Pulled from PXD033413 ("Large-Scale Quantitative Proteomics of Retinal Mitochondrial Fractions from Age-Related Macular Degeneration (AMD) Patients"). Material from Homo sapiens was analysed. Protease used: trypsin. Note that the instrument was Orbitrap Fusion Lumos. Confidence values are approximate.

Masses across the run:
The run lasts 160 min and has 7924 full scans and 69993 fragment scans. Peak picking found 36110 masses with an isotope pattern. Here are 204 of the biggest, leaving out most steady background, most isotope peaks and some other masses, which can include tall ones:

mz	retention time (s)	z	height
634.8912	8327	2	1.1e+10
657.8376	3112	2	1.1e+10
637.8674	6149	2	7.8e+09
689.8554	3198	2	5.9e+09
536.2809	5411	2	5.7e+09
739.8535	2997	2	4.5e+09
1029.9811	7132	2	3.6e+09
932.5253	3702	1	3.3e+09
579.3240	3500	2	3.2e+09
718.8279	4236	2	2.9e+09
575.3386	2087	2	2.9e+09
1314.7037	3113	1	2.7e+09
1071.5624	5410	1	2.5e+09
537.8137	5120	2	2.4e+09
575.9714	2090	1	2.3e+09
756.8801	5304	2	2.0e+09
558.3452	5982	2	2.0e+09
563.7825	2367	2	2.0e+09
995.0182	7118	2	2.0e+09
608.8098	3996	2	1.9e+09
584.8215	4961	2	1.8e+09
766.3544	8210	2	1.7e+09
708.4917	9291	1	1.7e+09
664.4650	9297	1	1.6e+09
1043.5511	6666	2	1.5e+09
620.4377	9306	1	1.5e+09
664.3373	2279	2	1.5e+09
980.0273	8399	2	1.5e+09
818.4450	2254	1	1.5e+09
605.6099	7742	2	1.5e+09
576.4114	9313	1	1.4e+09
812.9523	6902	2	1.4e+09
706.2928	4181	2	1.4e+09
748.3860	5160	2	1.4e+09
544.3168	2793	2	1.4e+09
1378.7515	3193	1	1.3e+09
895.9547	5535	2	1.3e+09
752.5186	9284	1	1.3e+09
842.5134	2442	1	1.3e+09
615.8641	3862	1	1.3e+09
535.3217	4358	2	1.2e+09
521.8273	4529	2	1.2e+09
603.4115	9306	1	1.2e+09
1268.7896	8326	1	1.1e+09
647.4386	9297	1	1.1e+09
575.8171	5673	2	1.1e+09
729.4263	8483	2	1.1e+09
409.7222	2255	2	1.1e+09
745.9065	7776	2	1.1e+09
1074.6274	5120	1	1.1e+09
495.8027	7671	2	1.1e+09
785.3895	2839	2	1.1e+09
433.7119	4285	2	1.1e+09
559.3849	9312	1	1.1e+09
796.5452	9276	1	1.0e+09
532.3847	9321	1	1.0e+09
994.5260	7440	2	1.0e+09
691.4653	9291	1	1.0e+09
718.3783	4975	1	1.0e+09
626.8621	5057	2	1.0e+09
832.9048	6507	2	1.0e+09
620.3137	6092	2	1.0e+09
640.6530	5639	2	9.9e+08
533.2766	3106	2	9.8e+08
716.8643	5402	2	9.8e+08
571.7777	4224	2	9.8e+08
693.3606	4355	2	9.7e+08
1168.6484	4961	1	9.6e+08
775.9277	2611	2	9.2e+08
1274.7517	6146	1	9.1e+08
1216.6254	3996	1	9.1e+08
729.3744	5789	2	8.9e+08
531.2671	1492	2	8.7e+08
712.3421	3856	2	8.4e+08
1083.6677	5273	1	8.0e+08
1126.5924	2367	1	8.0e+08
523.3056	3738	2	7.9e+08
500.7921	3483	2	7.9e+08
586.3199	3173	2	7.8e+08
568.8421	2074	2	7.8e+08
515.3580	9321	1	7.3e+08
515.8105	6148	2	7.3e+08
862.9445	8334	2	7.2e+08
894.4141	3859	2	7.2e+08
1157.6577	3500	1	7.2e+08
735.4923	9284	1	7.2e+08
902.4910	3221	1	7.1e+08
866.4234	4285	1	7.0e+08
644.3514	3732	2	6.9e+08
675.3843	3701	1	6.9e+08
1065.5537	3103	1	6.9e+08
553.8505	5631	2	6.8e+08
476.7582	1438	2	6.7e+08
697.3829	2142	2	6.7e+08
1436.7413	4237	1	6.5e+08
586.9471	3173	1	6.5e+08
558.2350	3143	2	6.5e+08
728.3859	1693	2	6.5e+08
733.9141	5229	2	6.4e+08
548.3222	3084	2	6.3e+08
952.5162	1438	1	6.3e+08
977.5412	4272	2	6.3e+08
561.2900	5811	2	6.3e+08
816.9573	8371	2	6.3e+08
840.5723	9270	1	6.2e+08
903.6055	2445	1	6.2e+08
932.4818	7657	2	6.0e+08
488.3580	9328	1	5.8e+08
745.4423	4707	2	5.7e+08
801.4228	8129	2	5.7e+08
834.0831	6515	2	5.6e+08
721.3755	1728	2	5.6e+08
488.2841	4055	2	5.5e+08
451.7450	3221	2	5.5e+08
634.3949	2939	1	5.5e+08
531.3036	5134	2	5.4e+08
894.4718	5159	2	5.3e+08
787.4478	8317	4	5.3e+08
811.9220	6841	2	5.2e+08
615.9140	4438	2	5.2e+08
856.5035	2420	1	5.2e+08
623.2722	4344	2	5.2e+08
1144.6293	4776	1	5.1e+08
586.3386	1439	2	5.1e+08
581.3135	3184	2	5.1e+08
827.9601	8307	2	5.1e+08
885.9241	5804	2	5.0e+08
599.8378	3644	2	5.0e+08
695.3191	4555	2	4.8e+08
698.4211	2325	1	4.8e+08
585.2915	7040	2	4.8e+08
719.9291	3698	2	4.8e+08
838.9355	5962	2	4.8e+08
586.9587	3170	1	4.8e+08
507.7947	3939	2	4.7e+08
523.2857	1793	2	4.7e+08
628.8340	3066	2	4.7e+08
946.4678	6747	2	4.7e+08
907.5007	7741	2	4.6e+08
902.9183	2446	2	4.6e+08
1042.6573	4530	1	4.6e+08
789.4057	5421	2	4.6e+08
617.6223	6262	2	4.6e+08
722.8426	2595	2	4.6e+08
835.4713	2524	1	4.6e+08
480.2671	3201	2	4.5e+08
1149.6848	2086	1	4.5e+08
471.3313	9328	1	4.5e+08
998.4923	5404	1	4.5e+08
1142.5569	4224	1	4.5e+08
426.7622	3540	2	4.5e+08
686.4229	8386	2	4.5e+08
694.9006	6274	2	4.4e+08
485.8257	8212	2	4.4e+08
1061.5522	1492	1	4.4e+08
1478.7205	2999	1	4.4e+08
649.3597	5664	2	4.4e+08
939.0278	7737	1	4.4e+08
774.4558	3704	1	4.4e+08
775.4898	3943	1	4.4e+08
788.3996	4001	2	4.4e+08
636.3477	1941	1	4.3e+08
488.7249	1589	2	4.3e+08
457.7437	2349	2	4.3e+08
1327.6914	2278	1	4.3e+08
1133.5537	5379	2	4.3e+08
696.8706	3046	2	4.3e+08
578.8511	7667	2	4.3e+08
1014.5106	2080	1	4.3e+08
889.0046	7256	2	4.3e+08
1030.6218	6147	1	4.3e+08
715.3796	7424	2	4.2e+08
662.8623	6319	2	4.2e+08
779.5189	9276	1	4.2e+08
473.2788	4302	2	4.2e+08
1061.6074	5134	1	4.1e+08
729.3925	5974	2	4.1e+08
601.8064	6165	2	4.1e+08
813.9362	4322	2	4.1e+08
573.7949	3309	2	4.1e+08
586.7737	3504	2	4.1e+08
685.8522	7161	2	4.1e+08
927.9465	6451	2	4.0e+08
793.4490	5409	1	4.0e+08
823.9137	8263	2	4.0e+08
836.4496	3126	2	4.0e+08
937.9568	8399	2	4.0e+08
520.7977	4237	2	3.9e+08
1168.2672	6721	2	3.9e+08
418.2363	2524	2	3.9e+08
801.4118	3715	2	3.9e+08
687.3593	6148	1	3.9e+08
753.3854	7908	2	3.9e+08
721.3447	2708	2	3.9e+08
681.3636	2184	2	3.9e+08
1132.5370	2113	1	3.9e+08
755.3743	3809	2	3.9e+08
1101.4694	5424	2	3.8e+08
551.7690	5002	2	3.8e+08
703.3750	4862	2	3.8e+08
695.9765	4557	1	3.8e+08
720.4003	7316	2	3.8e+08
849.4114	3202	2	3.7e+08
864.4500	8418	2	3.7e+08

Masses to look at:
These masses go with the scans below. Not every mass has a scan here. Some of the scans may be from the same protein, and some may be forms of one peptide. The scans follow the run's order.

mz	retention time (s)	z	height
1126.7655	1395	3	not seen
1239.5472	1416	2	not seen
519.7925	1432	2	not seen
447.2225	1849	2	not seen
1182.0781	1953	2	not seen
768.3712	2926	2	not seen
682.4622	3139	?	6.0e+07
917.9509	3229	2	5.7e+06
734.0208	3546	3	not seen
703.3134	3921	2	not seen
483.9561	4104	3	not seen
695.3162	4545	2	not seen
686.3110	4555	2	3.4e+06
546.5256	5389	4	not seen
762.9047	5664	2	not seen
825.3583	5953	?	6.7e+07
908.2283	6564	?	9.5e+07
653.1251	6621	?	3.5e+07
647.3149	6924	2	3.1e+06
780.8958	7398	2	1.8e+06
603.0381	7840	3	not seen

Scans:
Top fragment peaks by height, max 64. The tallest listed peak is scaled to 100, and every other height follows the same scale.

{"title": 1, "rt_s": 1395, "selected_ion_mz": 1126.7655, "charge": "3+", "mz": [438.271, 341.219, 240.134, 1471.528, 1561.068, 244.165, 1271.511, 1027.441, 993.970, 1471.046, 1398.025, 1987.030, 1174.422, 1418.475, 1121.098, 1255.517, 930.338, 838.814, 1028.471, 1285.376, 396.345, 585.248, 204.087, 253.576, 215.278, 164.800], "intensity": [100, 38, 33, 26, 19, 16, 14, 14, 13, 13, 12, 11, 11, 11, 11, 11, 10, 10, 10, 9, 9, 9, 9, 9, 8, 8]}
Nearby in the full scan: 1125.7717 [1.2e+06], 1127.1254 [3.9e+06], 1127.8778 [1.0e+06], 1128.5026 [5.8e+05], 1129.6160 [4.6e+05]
Matched peaks: [(244.165, "y2 +PK"), (341.219, "y3 +P"), (438.271, "y4 +P"), (1027.441, "y9"), (1271.511, "y11 +ED"), (1561.068, "y27^2+"), (585.248, "b5"), (1471.046, "b25^2+"), (240.134, "b2-18"), (1121.098, "p-17^3+")]
Leading candidate: KEPDDSRDEDEDEDESSEEDSEDEEPPPK - highly likely
Source protein: Heterochromatin protein 1-binding protein 3 (HP1BP3, Q5SSJ5)

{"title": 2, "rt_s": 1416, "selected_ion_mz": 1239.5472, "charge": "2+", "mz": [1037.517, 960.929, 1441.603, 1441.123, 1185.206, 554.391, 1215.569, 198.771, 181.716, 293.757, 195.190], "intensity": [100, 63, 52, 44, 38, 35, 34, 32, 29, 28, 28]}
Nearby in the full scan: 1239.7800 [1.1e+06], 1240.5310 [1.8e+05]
Matched peaks: [(1215.569, "y11"), (960.929, "y18^2+")]
Leading candidate: ETQAQPPDGDHSPGNHEQSYVGK - about even
Source protein: Peroxisomal membrane protein PEX16 (PEX16, Q9Y5Y5), if the peptide is right

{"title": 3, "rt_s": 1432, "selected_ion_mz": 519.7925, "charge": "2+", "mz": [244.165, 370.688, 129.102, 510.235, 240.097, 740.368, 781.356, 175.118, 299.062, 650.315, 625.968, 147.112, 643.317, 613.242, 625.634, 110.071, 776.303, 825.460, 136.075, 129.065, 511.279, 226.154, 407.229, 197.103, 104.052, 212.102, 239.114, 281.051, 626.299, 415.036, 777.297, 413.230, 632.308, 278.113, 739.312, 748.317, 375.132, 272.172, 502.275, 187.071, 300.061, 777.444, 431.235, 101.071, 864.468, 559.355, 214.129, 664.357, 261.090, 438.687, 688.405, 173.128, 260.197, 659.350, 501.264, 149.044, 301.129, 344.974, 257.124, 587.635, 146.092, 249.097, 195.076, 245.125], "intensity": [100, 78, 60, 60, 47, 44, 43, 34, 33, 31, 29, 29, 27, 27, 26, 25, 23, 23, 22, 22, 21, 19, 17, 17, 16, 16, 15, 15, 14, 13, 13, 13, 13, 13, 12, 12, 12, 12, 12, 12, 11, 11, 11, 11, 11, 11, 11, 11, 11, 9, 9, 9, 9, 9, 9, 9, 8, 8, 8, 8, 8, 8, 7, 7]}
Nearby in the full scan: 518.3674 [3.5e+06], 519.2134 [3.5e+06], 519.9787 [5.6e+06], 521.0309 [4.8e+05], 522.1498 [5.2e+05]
Matched peaks: [(175.118, "y1 +R"), (559.355, "y5"), (688.405, "y6 +E"), (825.460, "y7 +H"), (413.230, "y7^2+"), (214.129, "b2 +GR"), (664.357, "b6"), (777.444, "b7 +L"), (864.468, "b8 +S"), (245.125, "y2-17"), (197.103, "b2-17"), (511.279, "p-17^2+"), (110.071, "immonium H")]
Leading candidate: GRHEALLSR - almost certain
Source protein: ATP-binding cassette sub-family B member 6 (ABCB6, Q9NP58)

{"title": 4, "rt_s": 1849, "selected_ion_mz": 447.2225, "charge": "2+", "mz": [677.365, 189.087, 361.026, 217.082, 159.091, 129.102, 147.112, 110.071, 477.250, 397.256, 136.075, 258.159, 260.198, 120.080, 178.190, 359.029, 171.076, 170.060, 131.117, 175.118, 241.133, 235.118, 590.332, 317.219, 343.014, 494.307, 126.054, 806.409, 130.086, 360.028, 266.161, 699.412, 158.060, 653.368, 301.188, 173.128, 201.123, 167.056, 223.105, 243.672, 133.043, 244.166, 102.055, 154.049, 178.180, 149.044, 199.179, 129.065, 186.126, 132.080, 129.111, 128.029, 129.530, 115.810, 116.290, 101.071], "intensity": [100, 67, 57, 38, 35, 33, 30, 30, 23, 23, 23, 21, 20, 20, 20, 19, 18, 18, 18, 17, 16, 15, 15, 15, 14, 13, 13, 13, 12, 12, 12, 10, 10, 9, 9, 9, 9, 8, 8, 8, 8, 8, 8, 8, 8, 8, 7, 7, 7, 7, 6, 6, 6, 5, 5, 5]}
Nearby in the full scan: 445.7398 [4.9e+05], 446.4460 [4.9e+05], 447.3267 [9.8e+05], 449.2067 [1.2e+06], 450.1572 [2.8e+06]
Matched peaks: [(147.112, "y1 +K"), (260.198, "y2 +L"), (317.219, "y3 +G"), (477.250, "y4 +C[Carbamidomethyl]"), (590.332, "y5 +L"), (677.365, "y6 +S"), (806.409, "y7 +E"), (217.082, "b2 +SE"), (129.102, "y1-18"), (130.086, "y1-17"), (189.087, "a2"), (102.055, "immonium E"), (133.043, "immonium C(cam)")]
Leading candidate: SESLC[Carbamidomethyl]GLK - almost certain
Source protein: Metalloproteinase inhibitor 3 (TIMP3, P35625)

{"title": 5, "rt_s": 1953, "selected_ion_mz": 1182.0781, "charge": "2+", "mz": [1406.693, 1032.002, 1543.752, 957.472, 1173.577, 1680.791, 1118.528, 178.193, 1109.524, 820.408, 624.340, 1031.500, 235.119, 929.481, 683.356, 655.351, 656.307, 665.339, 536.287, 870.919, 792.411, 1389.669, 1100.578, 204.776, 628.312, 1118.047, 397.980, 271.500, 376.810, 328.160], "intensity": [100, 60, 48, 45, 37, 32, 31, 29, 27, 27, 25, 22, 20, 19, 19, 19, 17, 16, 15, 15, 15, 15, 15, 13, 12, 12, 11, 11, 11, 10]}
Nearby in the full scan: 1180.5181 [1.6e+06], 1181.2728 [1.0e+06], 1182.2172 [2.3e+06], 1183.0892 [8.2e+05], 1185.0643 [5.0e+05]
Matched peaks: [(624.340, "y5"), (1406.693, "y12"), (1543.752, "y13 +H"), (1680.791, "y14 +H"), (1031.500, "y17^2+ +PHF"), (536.287, "b5"), (683.356, "b6 +F"), (820.408, "b7 +H"), (957.472, "b8 +H"), (1389.669, "y12-17"), (665.339, "b6-18"), (792.411, "a7"), (929.481, "a8"), (1173.577, "p-17^2+"), (235.119, "internal PH"), (656.307, "internal PHFHH")]
Leading candidate: TSLPHFHHPETSRPDSNIYK - highly likely
Source protein: Dematin (DMTN, Q08495)

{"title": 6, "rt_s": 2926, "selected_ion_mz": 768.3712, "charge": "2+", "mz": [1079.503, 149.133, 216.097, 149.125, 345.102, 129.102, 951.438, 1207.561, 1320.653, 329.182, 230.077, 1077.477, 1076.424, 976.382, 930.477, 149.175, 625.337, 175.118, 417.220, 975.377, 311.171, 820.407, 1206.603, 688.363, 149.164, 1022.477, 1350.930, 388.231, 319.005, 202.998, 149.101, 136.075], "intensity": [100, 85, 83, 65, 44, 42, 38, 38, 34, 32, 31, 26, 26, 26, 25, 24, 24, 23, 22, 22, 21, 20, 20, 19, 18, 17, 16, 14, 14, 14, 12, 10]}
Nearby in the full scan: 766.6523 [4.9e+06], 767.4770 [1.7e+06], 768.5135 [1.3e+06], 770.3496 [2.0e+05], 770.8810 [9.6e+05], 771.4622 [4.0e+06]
Matched peaks: [(175.118, "y1 +R"), (417.220, "y3 +NQ"), (820.407, "y6 +QQF"), (951.438, "y7 +M"), (1022.477, "y8 +A"), (1079.503, "y9 +G"), (1207.561, "y10 +Q"), (1320.653, "y11 +L"), (216.097, "b2 +SQ"), (329.182, "b3 +L"), (311.171, "b3-18")]
Leading candidate: SQLQGAMQQFNQR - almost certain
Source protein: E3 ubiquitin-protein ligase Itchy homolog (ITCH, Q96J02)

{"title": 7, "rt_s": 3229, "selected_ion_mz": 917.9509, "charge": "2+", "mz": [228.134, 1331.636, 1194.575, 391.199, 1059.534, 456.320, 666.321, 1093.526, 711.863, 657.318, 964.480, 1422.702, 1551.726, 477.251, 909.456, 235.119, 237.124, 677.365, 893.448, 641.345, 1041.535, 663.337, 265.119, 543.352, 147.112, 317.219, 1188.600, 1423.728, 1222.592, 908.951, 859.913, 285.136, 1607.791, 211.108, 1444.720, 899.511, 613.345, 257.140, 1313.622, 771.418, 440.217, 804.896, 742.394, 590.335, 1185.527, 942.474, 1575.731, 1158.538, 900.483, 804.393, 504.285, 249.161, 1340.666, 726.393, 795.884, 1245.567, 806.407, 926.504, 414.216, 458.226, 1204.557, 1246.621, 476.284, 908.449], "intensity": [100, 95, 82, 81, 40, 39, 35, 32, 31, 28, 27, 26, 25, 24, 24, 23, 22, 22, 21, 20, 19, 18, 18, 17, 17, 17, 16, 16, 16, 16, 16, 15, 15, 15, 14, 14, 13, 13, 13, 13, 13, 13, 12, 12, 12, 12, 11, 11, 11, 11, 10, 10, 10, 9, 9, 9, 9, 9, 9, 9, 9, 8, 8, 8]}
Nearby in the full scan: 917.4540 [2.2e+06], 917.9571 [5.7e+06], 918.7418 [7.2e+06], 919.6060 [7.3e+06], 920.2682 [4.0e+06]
Against scan 4, the neutral mass is about 941.46 Da heavier. The peaks in common include scan 4's y1, y3, y4, y5, y6 and y7. Shifted by that mass: that scan's b2 to 1158.538 (b10 here).
Matched peaks: [(147.112, "y1 +K"), (317.219, "y3 +GL"), (477.251, "y4 +C[Carbamidomethyl]"), (590.335, "y5 +L"), (677.365, "y6 +S"), (806.407, "y7 +E"), (893.448, "y8 +S"), (964.480, "y9 +A"), (1093.526, "y10 +E"), (1194.575, "y11 +T"), (1331.636, "y12 +H"), (666.321, "y12^2+"), (1444.720, "y13 +I"), (1607.791, "y14 +Y"), (804.393, "y14^2+"), (228.134, "b2 +VQ"), (391.199, "b3 +Y"), (504.285, "b4 +I"), (641.345, "b5 +H"), (742.394, "b6 +T"), (942.474, "b8 +EA"), (1158.538, "b10 +SE"), (1245.567, "b11 +S"), (1575.731, "b14 +LC[Carbamidomethyl]G"), (1313.622, "y12-18"), (657.318, "y12-18^2+"), (795.884, "y14-17^2+"), (859.913, "y15-17^2+"), (211.108, "b2-17"), (1340.666, "b12-18"), (613.345, "a5"), (908.951, "p-18^2+"), (909.456, "p-17^2+"), (414.216, "internal YIH"), (804.896, "y14^2+ M+1")]
Leading candidate: VQYIHTEASESLC[Carbamidomethyl]GLK - almost certain
Source protein: Metalloproteinase inhibitor 3 (TIMP3, P35625)

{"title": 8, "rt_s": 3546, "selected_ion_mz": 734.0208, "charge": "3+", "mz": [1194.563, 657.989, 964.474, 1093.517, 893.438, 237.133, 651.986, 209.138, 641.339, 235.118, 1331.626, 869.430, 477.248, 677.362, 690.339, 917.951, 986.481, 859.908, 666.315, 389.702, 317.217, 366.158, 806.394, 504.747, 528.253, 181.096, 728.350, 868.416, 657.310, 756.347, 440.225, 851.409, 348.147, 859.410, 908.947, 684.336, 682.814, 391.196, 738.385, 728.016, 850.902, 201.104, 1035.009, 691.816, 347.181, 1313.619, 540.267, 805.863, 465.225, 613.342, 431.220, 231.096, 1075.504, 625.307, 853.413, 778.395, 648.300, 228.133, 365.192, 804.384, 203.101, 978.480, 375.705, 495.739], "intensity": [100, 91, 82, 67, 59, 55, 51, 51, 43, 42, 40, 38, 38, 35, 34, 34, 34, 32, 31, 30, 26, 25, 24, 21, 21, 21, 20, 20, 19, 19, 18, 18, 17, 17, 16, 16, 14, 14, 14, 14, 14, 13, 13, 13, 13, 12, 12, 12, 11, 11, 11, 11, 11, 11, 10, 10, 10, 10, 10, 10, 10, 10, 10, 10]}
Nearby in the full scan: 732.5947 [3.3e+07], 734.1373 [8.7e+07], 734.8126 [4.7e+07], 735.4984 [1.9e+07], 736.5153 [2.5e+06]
Relative to scan 7, the neutral mass is about 365.15 Da heavier. Shared peaks include scan 7's y6, y8, y9, y10, y11, y12, y12^2+ and y14^2+. Shifted by that mass: scan 7's b3 to 756.347 (b6 here), b4 to 869.430 (b7 here).
Matched peaks: [(317.217, "y3 +GLK"), (477.248, "y4 +C[Carbamidomethyl]"), (677.362, "y6 +SL"), (893.438, "y8 +SE"), (964.474, "y9 +A"), (1093.517, "y10 +E"), (1194.563, "y11 +T"), (1331.626, "y12 +H"), (666.315, "y12^2+"), (804.384, "y14^2+ +YI"), (868.416, "y15^2+ +Q"), (917.951, "y16^2+ +V"), (986.481, "y17^2+ +H"), (657.989, "y17^3+"), (1035.009, "y18^2+ +P"), (690.339, "y18^3+"), (366.158, "b3 +MPH"), (465.225, "b4 +V"), (756.347, "b6 +QY"), (869.430, "b7 +I"), (805.863, "b14^2+"), (1075.504, "y10-18"), (1313.619, "y12-18"), (657.310, "y12-18^2+"), (859.410, "y15-18^2+"), (859.908, "y15-17^2+"), (908.947, "y16-18^2+"), (348.147, "b3-18"), (201.104, "a2"), (728.016, "p-18^3+"), (728.350, "p-17^3+"), (203.101, "internal TE-28"), (209.138, "internal HV-28"), (228.133, "internal VQ"), (231.096, "internal TE"), (235.118, "internal PH"), (237.133, "internal HV"), (365.192, "internal HVQ"), (391.196, "internal VQY"), (528.253, "internal HVQY"), (625.307, "internal PHVQY")]
Leading candidate: MPHVQYIHTEASESLC[Carbamidomethyl]GLK - almost certain
Source protein: Metalloproteinase inhibitor 3 (TIMP3, P35625)

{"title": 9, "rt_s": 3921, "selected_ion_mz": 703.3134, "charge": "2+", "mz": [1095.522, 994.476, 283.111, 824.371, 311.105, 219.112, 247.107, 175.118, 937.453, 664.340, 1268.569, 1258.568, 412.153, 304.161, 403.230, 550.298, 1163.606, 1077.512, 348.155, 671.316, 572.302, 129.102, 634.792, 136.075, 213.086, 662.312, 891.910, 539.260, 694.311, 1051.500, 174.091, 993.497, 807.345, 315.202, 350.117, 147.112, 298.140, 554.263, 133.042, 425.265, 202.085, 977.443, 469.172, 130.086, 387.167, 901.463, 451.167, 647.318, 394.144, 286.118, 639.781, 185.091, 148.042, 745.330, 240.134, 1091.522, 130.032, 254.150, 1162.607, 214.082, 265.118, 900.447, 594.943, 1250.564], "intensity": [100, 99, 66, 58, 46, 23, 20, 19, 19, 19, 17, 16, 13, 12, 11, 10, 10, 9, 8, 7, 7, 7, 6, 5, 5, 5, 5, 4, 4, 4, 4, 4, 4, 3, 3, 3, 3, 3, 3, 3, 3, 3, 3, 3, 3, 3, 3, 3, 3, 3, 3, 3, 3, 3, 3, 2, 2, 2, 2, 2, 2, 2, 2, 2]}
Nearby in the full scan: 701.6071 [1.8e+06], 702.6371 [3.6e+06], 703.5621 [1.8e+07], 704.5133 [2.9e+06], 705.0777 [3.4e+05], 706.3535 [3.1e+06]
Matched peaks: [(175.118, "y1 +R"), (304.161, "y2 +E"), (403.230, "y3 +V"), (550.298, "y4 +F"), (664.340, "y5 +N"), (824.371, "y6 +C[Carbamidomethyl]"), (937.453, "y7 +L"), (994.476, "y8 +G"), (1095.522, "y9 +T"), (311.105, "b2 +M[Oxidation]Y"), (412.153, "b3 +T"), (469.172, "b4 +G"), (647.318, "y5-17"), (807.345, "y6-17"), (977.443, "y8-17"), (1077.512, "y9-18"), (539.260, "y9-18^2+"), (247.107, "b2-64"), (348.155, "b3-64"), (394.144, "b3-18"), (451.167, "b4-18"), (283.111, "a2"), (671.316, "p-64^2+"), (694.311, "p-18^2+"), (265.118, "internal YT"), (133.042, "immonium C(cam)"), (136.075, "immonium Y")]
Leading candidate: M[Oxidation]YTGLC[Carbamidomethyl]NFVER - almost certain
Source protein: Metalloproteinase inhibitor 3 (TIMP3, P35625)

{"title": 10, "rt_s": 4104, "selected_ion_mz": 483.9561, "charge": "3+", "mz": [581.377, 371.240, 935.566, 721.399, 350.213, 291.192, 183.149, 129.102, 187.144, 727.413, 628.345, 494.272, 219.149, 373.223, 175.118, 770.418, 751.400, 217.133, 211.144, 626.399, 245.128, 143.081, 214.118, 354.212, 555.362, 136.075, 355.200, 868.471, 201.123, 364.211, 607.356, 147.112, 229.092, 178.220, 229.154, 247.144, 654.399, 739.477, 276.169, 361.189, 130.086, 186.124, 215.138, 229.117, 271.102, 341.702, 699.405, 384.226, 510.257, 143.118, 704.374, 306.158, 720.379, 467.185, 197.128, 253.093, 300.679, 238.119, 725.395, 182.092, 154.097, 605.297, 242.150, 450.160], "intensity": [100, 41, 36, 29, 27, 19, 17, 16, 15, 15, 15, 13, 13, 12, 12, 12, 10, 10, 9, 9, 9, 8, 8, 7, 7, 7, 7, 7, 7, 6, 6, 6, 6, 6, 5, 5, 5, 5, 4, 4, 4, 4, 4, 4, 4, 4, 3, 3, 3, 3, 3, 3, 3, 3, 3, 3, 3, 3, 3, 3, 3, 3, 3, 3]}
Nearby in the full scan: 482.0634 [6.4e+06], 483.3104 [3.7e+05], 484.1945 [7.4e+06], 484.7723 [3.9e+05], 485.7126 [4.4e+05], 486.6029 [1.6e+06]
Matched peaks: [(175.118, "y1 +R"), (371.240, "y3 +PV"), (186.124, "y3^2+"), (581.377, "y5 +PL"), (291.192, "y5^2+"), (935.566, "y9"), (654.399, "y12^2+ +PFK"), (143.081, "b2 +AA"), (770.418, "b8"), (354.212, "y3-17"), (355.200, "internal PSAV"), (373.223, "internal PFK"), (384.226, "internal KPSA"), (628.345, "internal PFKPSA")]
Leading candidate: AAPFKPSAVPLPVR - more likely than not
Source protein: Small ribosomal subunit protein mS35 (MRPS35, P82673), if the peptide is right

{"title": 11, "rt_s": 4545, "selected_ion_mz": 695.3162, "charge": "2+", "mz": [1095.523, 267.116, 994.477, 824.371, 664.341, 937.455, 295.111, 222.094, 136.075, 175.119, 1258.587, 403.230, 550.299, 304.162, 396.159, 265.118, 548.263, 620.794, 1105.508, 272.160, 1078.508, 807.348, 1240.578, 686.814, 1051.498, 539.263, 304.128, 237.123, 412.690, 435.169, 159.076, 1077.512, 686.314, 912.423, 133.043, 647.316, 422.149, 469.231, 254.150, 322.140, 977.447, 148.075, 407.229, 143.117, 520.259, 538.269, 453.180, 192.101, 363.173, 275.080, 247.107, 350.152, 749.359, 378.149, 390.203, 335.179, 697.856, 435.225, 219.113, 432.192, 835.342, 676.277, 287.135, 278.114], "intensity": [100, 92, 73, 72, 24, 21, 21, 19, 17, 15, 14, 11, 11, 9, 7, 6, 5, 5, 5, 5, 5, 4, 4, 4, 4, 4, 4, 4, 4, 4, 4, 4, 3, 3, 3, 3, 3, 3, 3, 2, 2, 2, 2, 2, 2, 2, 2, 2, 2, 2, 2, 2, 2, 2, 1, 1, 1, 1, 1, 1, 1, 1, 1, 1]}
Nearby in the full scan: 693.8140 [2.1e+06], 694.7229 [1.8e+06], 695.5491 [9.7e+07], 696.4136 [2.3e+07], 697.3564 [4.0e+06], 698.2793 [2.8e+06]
Compared with scan 9, this peptide measures about 15.99 Da lighter. Shared peaks include that scan's y2, y3, y4, y5, y6, y7, y8 and y9. Moved by the same mass: scan 9's b2 to 295.111, b3 to 396.159, b4 to 453.180.
Matched peaks: [(175.119, "y1 +R"), (304.162, "y2 +E"), (403.230, "y3 +V"), (550.299, "y4 +F"), (664.341, "y5 +N"), (824.371, "y6 +C[Carbamidomethyl]"), (412.690, "y6^2+"), (937.455, "y7 +L"), (469.231, "y7^2+"), (994.477, "y8 +G"), (1095.523, "y9 +T"), (548.263, "y9^2+"), (1258.587, "y10 +Y"), (295.111, "b2 +MY"), (396.159, "b3 +T"), (453.180, "b4 +G"), (287.135, "y2-17"), (647.316, "y5-17"), (807.348, "y6-17"), (977.447, "y8-17"), (1077.512, "y9-18"), (1078.508, "y9-17"), (539.263, "y9-18^2+"), (1240.578, "y10-18"), (620.794, "y10-18^2+"), (378.149, "b3-18"), (435.169, "b4-18"), (267.116, "a2"), (686.314, "p-18^2+"), (159.076, "internal TG"), (237.123, "internal YT-28"), (247.107, "internal YT-18"), (254.150, "internal TGL-18"), (265.118, "internal YT"), (272.160, "internal TGL"), (275.080, "internal C[Carbamidomethyl]N"), (304.128, "internal YTG-18"), (322.140, "internal YTG"), (422.149, "internal C[Carbamidomethyl]NF"), (432.192, "internal TGLC[Carbamidomethyl]"), (435.225, "internal YTGL"), (133.043, "immonium C(cam)"), (136.075, "immonium Y"), (686.814, "p-18^2+ M+1")]
Leading candidate: MYTGLC[Carbamidomethyl]NFVER - almost certain
Source protein: Metalloproteinase inhibitor 3 (TIMP3, P35625)

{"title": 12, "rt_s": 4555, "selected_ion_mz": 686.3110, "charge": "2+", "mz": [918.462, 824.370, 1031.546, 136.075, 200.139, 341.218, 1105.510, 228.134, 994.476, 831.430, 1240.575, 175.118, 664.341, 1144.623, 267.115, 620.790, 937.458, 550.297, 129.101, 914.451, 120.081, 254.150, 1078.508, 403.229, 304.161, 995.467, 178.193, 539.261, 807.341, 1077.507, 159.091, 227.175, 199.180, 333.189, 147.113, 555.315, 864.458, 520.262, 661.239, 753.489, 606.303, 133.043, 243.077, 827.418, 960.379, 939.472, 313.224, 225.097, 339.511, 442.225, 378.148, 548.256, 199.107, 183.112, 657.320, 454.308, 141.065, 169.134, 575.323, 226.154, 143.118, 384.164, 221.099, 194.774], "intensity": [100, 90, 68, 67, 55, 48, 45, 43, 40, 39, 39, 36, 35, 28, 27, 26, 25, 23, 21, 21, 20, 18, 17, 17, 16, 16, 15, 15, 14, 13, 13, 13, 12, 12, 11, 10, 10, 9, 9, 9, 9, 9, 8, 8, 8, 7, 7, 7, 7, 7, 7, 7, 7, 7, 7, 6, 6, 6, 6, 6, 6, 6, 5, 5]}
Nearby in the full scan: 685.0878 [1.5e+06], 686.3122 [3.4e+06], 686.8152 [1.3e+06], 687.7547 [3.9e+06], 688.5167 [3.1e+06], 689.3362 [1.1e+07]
Compared with scan 11, this peptide measures about 18.01 Da lighter. The peaks in common include that scan's y1, y2, y3, y4, y5, y6, y7 and y8. Moved by the same mass, divided by the ion's charge: that scan's b3 to 378.148, y9 to 1077.507, y9^2+ to 539.261, y10 to 1240.575.
Matched peaks: [(175.118, "y1 +R"), (304.161, "y2 +E"), (403.229, "y3 +V"), (550.297, "y4 +F"), (664.341, "y5 +N"), (824.370, "y6 +C[Carbamidomethyl]"), (937.458, "y7 +L"), (994.476, "y8 +G"), (1077.507, "y9 +T[Dehydrated]"), (539.261, "y9^2+"), (1240.575, "y10 +Y"), (620.790, "y10^2+"), (378.148, "b3 +MYT[Dehydrated]"), (548.256, "b5 +GL"), (807.341, "y6-17"), (267.115, "a2"), (520.262, "a5"), (254.150, "internal T[Dehydrated]GL"), (120.081, "immonium F"), (133.043, "immonium C(cam)"), (136.075, "immonium Y"), (1078.508, "y9 M+1")]
Leading candidate: MYT[Dehydrated]GLC[Carbamidomethyl]NFVER - highly likely
Source protein: Metalloproteinase inhibitor 3 (TIMP3, P35625)

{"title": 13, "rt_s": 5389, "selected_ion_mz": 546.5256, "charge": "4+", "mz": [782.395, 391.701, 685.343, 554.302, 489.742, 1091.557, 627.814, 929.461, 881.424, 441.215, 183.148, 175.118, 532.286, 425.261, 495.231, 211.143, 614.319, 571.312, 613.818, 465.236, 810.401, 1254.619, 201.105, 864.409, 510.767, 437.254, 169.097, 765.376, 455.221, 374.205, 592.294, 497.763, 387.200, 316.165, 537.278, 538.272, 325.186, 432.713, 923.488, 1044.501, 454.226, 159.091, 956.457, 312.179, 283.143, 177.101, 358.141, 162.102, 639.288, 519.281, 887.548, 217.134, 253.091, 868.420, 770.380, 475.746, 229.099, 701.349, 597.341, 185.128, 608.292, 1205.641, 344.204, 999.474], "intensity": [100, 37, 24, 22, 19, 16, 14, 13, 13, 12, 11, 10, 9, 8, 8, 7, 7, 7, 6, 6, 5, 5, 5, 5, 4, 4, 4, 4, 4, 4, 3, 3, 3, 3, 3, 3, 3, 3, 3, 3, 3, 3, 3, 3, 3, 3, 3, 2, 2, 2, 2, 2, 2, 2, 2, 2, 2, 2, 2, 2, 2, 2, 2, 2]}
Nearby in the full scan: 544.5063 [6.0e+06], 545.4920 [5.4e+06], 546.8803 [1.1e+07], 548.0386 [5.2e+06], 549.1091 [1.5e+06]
Matched peaks: [(175.118, "y1 +R"), (312.179, "y2 +H"), (425.261, "y3 +L"), (554.302, "y4 +E"), (685.343, "y5 +M"), (782.395, "y6 +P"), (391.701, "y6^2+"), (929.461, "y7 +F"), (465.236, "y7^2+"), (495.231, "b4"), (881.424, "b8"), (441.215, "b8^2+"), (489.742, "b9^2+ +P"), (1091.557, "b10 +L"), (1254.619, "b11 +Y"), (627.814, "b11^2+"), (701.349, "b12^2+ +F"), (537.278, "y4-17"), (765.376, "y6-17"), (169.097, "internal PA"), (183.148, "internal PL-28"), (201.105, "internal PM-28"), (211.143, "internal PL"), (229.099, "internal PM"), (253.091, "internal DH"), (316.165, "internal PAF"), (358.141, "internal PME"), (374.205, "internal PLY"), (387.200, "internal PAFA"), (597.341, "internal PAFAPL")]
Leading candidate: NKDHPAFAPLYFPMELHR - almost certain
Source protein: Heme oxygenase 2 (HMOX2, P30519)

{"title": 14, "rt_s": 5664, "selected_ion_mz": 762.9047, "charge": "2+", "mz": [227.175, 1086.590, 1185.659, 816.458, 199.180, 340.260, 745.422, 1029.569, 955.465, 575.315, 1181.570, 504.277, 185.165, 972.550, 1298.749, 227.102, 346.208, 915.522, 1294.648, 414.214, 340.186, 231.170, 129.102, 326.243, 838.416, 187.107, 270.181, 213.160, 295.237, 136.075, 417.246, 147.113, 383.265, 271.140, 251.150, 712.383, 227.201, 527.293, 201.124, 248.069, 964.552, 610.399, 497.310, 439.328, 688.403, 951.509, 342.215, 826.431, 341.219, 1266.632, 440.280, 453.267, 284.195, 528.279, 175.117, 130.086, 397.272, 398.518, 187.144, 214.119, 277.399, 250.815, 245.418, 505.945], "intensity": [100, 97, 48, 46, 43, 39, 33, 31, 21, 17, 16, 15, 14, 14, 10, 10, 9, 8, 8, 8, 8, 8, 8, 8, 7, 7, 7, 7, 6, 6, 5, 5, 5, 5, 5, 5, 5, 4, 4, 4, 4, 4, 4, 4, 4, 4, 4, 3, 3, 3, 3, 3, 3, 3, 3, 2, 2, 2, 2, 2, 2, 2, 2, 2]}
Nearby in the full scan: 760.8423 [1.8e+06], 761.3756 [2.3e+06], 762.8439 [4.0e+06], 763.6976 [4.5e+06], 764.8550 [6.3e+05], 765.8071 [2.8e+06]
Matched peaks: [(231.170, "y2 +LV"), (251.150, "b2 +IH"), (414.214, "b3 +Y"), (527.293, "b4 +I"), (712.383, "b6 +GQ"), (826.431, "b7 +N"), (955.465, "b8 +E"), (1181.570, "b10 +PE"), (1294.648, "b11 +L"), (213.160, "y2-18"), (326.243, "y3-18"), (136.075, "immonium Y")]
Leading candidate: IHYIGQNEPELLV - highly likely
Source protein: Heme oxygenase 2 (HMOX2, P30519)

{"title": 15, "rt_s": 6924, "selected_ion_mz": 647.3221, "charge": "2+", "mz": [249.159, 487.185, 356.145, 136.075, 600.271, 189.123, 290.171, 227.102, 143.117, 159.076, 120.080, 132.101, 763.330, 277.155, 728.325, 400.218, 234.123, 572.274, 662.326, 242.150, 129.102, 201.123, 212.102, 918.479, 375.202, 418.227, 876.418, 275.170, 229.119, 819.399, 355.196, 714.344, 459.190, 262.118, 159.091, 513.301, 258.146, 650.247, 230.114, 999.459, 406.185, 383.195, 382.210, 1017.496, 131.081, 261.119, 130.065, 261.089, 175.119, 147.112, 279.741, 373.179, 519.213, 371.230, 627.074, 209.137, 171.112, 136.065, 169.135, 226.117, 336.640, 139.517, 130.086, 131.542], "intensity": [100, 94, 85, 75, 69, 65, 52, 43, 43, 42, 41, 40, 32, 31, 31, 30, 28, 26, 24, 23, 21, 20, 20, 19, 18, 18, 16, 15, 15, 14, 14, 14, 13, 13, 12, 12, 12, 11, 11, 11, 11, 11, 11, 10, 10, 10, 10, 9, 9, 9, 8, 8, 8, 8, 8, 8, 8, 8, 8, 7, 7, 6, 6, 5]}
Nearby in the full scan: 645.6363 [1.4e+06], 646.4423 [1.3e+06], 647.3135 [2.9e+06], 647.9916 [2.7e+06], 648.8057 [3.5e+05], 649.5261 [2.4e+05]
Matched peaks: [(132.101, "y1 +I"), (189.123, "y2 +G"), (290.171, "y3 +T"), (418.227, "y4 +Q"), (1017.496, "y9"), (277.155, "b2 +IY"), (763.330, "b6"), (876.418, "b7 +I"), (171.112, "y2-18"), (400.218, "y4-18"), (513.301, "y5-18"), (249.159, "a2"), (356.145, "internal PEE"), (487.185, "internal PEEM"), (600.271, "internal PEEMI"), (728.325, "internal PEEMIQ"), (136.075, "immonium Y")]
Leading candidate: IYPEEMIQTGI - almost certain
Source protein: V-type proton ATPase subunit B, brain isoform (ATP6V1B2, P21281) (or a close relative)

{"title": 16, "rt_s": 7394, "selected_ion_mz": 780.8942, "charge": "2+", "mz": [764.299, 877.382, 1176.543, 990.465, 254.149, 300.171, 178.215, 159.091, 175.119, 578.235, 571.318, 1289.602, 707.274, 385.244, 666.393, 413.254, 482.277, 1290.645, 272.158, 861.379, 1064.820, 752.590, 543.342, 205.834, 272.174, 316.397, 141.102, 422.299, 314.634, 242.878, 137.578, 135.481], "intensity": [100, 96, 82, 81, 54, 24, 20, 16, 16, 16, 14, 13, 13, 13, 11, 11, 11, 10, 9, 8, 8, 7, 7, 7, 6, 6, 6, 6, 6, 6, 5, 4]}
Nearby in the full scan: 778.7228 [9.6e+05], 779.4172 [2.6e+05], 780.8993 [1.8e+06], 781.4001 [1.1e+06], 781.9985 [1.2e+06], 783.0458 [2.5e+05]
Matched peaks: [(175.119, "y1 +R"), (578.235, "y4 +NC[Carbamidomethyl]E"), (707.274, "y5 +E"), (764.299, "y6 +G"), (877.382, "y7 +I"), (990.465, "y8 +L"), (1176.543, "y9 +W"), (272.158, "b3 +ASI"), (385.244, "b4 +L"), (571.318, "b5 +W"), (254.149, "b3-18"), (666.393, "b6-18"), (272.174, "internal LW-28"), (300.171, "internal LW"), (413.254, "internal ILW"), (159.091, "immonium W")]
Leading candidate: ASILWLIGENC[Carbamidomethyl]ER - almost certain
Source protein: AP-3 complex subunit beta-1 (AP3B1, O00203)

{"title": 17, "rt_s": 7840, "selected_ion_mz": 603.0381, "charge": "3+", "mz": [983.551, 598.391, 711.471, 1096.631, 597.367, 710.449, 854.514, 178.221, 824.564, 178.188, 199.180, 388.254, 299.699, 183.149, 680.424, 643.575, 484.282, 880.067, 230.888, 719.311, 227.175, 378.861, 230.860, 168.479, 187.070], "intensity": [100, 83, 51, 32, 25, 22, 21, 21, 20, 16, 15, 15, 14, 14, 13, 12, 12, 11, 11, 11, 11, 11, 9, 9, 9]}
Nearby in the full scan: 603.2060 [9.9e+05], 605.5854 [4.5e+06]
Matched peaks: [(388.254, "y3 +LQK"), (598.391, "y5 +PI"), (299.699, "y5^2+"), (711.471, "y6 +L"), (824.564, "y7 +I"), (484.282, "b4"), (597.367, "b5 +L"), (710.449, "b6 +L"), (854.514, "b8 +SG"), (983.551, "b9 +E"), (1096.631, "b10 +I"), (187.070, "internal GE"), (199.180, "internal LL-28"), (227.175, "internal LL")]
Leading candidate: VRVELLSGEILPILQK - almost certain
Source protein: Peroxisomal acyl-coenzyme A oxidase 2 (ACOX2, Q99424)

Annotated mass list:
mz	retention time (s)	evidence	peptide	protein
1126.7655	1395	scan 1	KEPDDSRDEDEDEDESSEEDSEDEEPPPK	HP1BP3
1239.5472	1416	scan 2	ETQAQPPDGDHSPGNHEQSYVGK (uncertain)	PEX16, if the peptide is right
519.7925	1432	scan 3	GRHEALLSR	ABCB6
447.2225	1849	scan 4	SESLC[Carbamidomethyl]GLK	TIMP3
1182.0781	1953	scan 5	TSLPHFHHPETSRPDSNIYK	DMTN
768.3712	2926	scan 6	SQLQGAMQQFNQR	ITCH
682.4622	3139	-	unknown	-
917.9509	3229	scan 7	VQYIHTEASESLC[Carbamidomethyl]GLK	TIMP3
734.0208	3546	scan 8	MPHVQYIHTEASESLC[Carbamidomethyl]GLK	TIMP3
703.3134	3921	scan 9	M[Oxidation]YTGLC[Carbamidomethyl]NFVER	TIMP3
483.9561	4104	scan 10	AAPFKPSAVPLPVR (uncertain)	MRPS35, if the peptide is right
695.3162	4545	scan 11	MYTGLC[Carbamidomethyl]NFVER	TIMP3
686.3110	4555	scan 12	MYT[Dehydrated]GLC[Carbamidomethyl]NFVER	TIMP3
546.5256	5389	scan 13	NKDHPAFAPLYFPMELHR	HMOX2
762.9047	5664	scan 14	IHYIGQNEPELLV	HMOX2
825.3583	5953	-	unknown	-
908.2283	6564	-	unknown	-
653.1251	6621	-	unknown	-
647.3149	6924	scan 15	IYPEEMIQTGI	ATP6V1B2 (or a close relative)
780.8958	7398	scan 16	ASILWLIGENC[Carbamidomethyl]ER	AP3B1
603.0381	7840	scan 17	VRVELLSGEILPILQK	ACOX2

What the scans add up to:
- Scans 4, 7, 8, 9, 11 and 12: 4 peptides of Metalloproteinase inhibitor 3 (TIMP3, P35625). These scans cover residues 76-94 and 113-123 of its 211 residues.
- Scans 13 and 14: 2 peptides of Heme oxygenase 2 (HMOX2, P30519). These scans cover residues 88-105 and 138-150 of its 316 residues.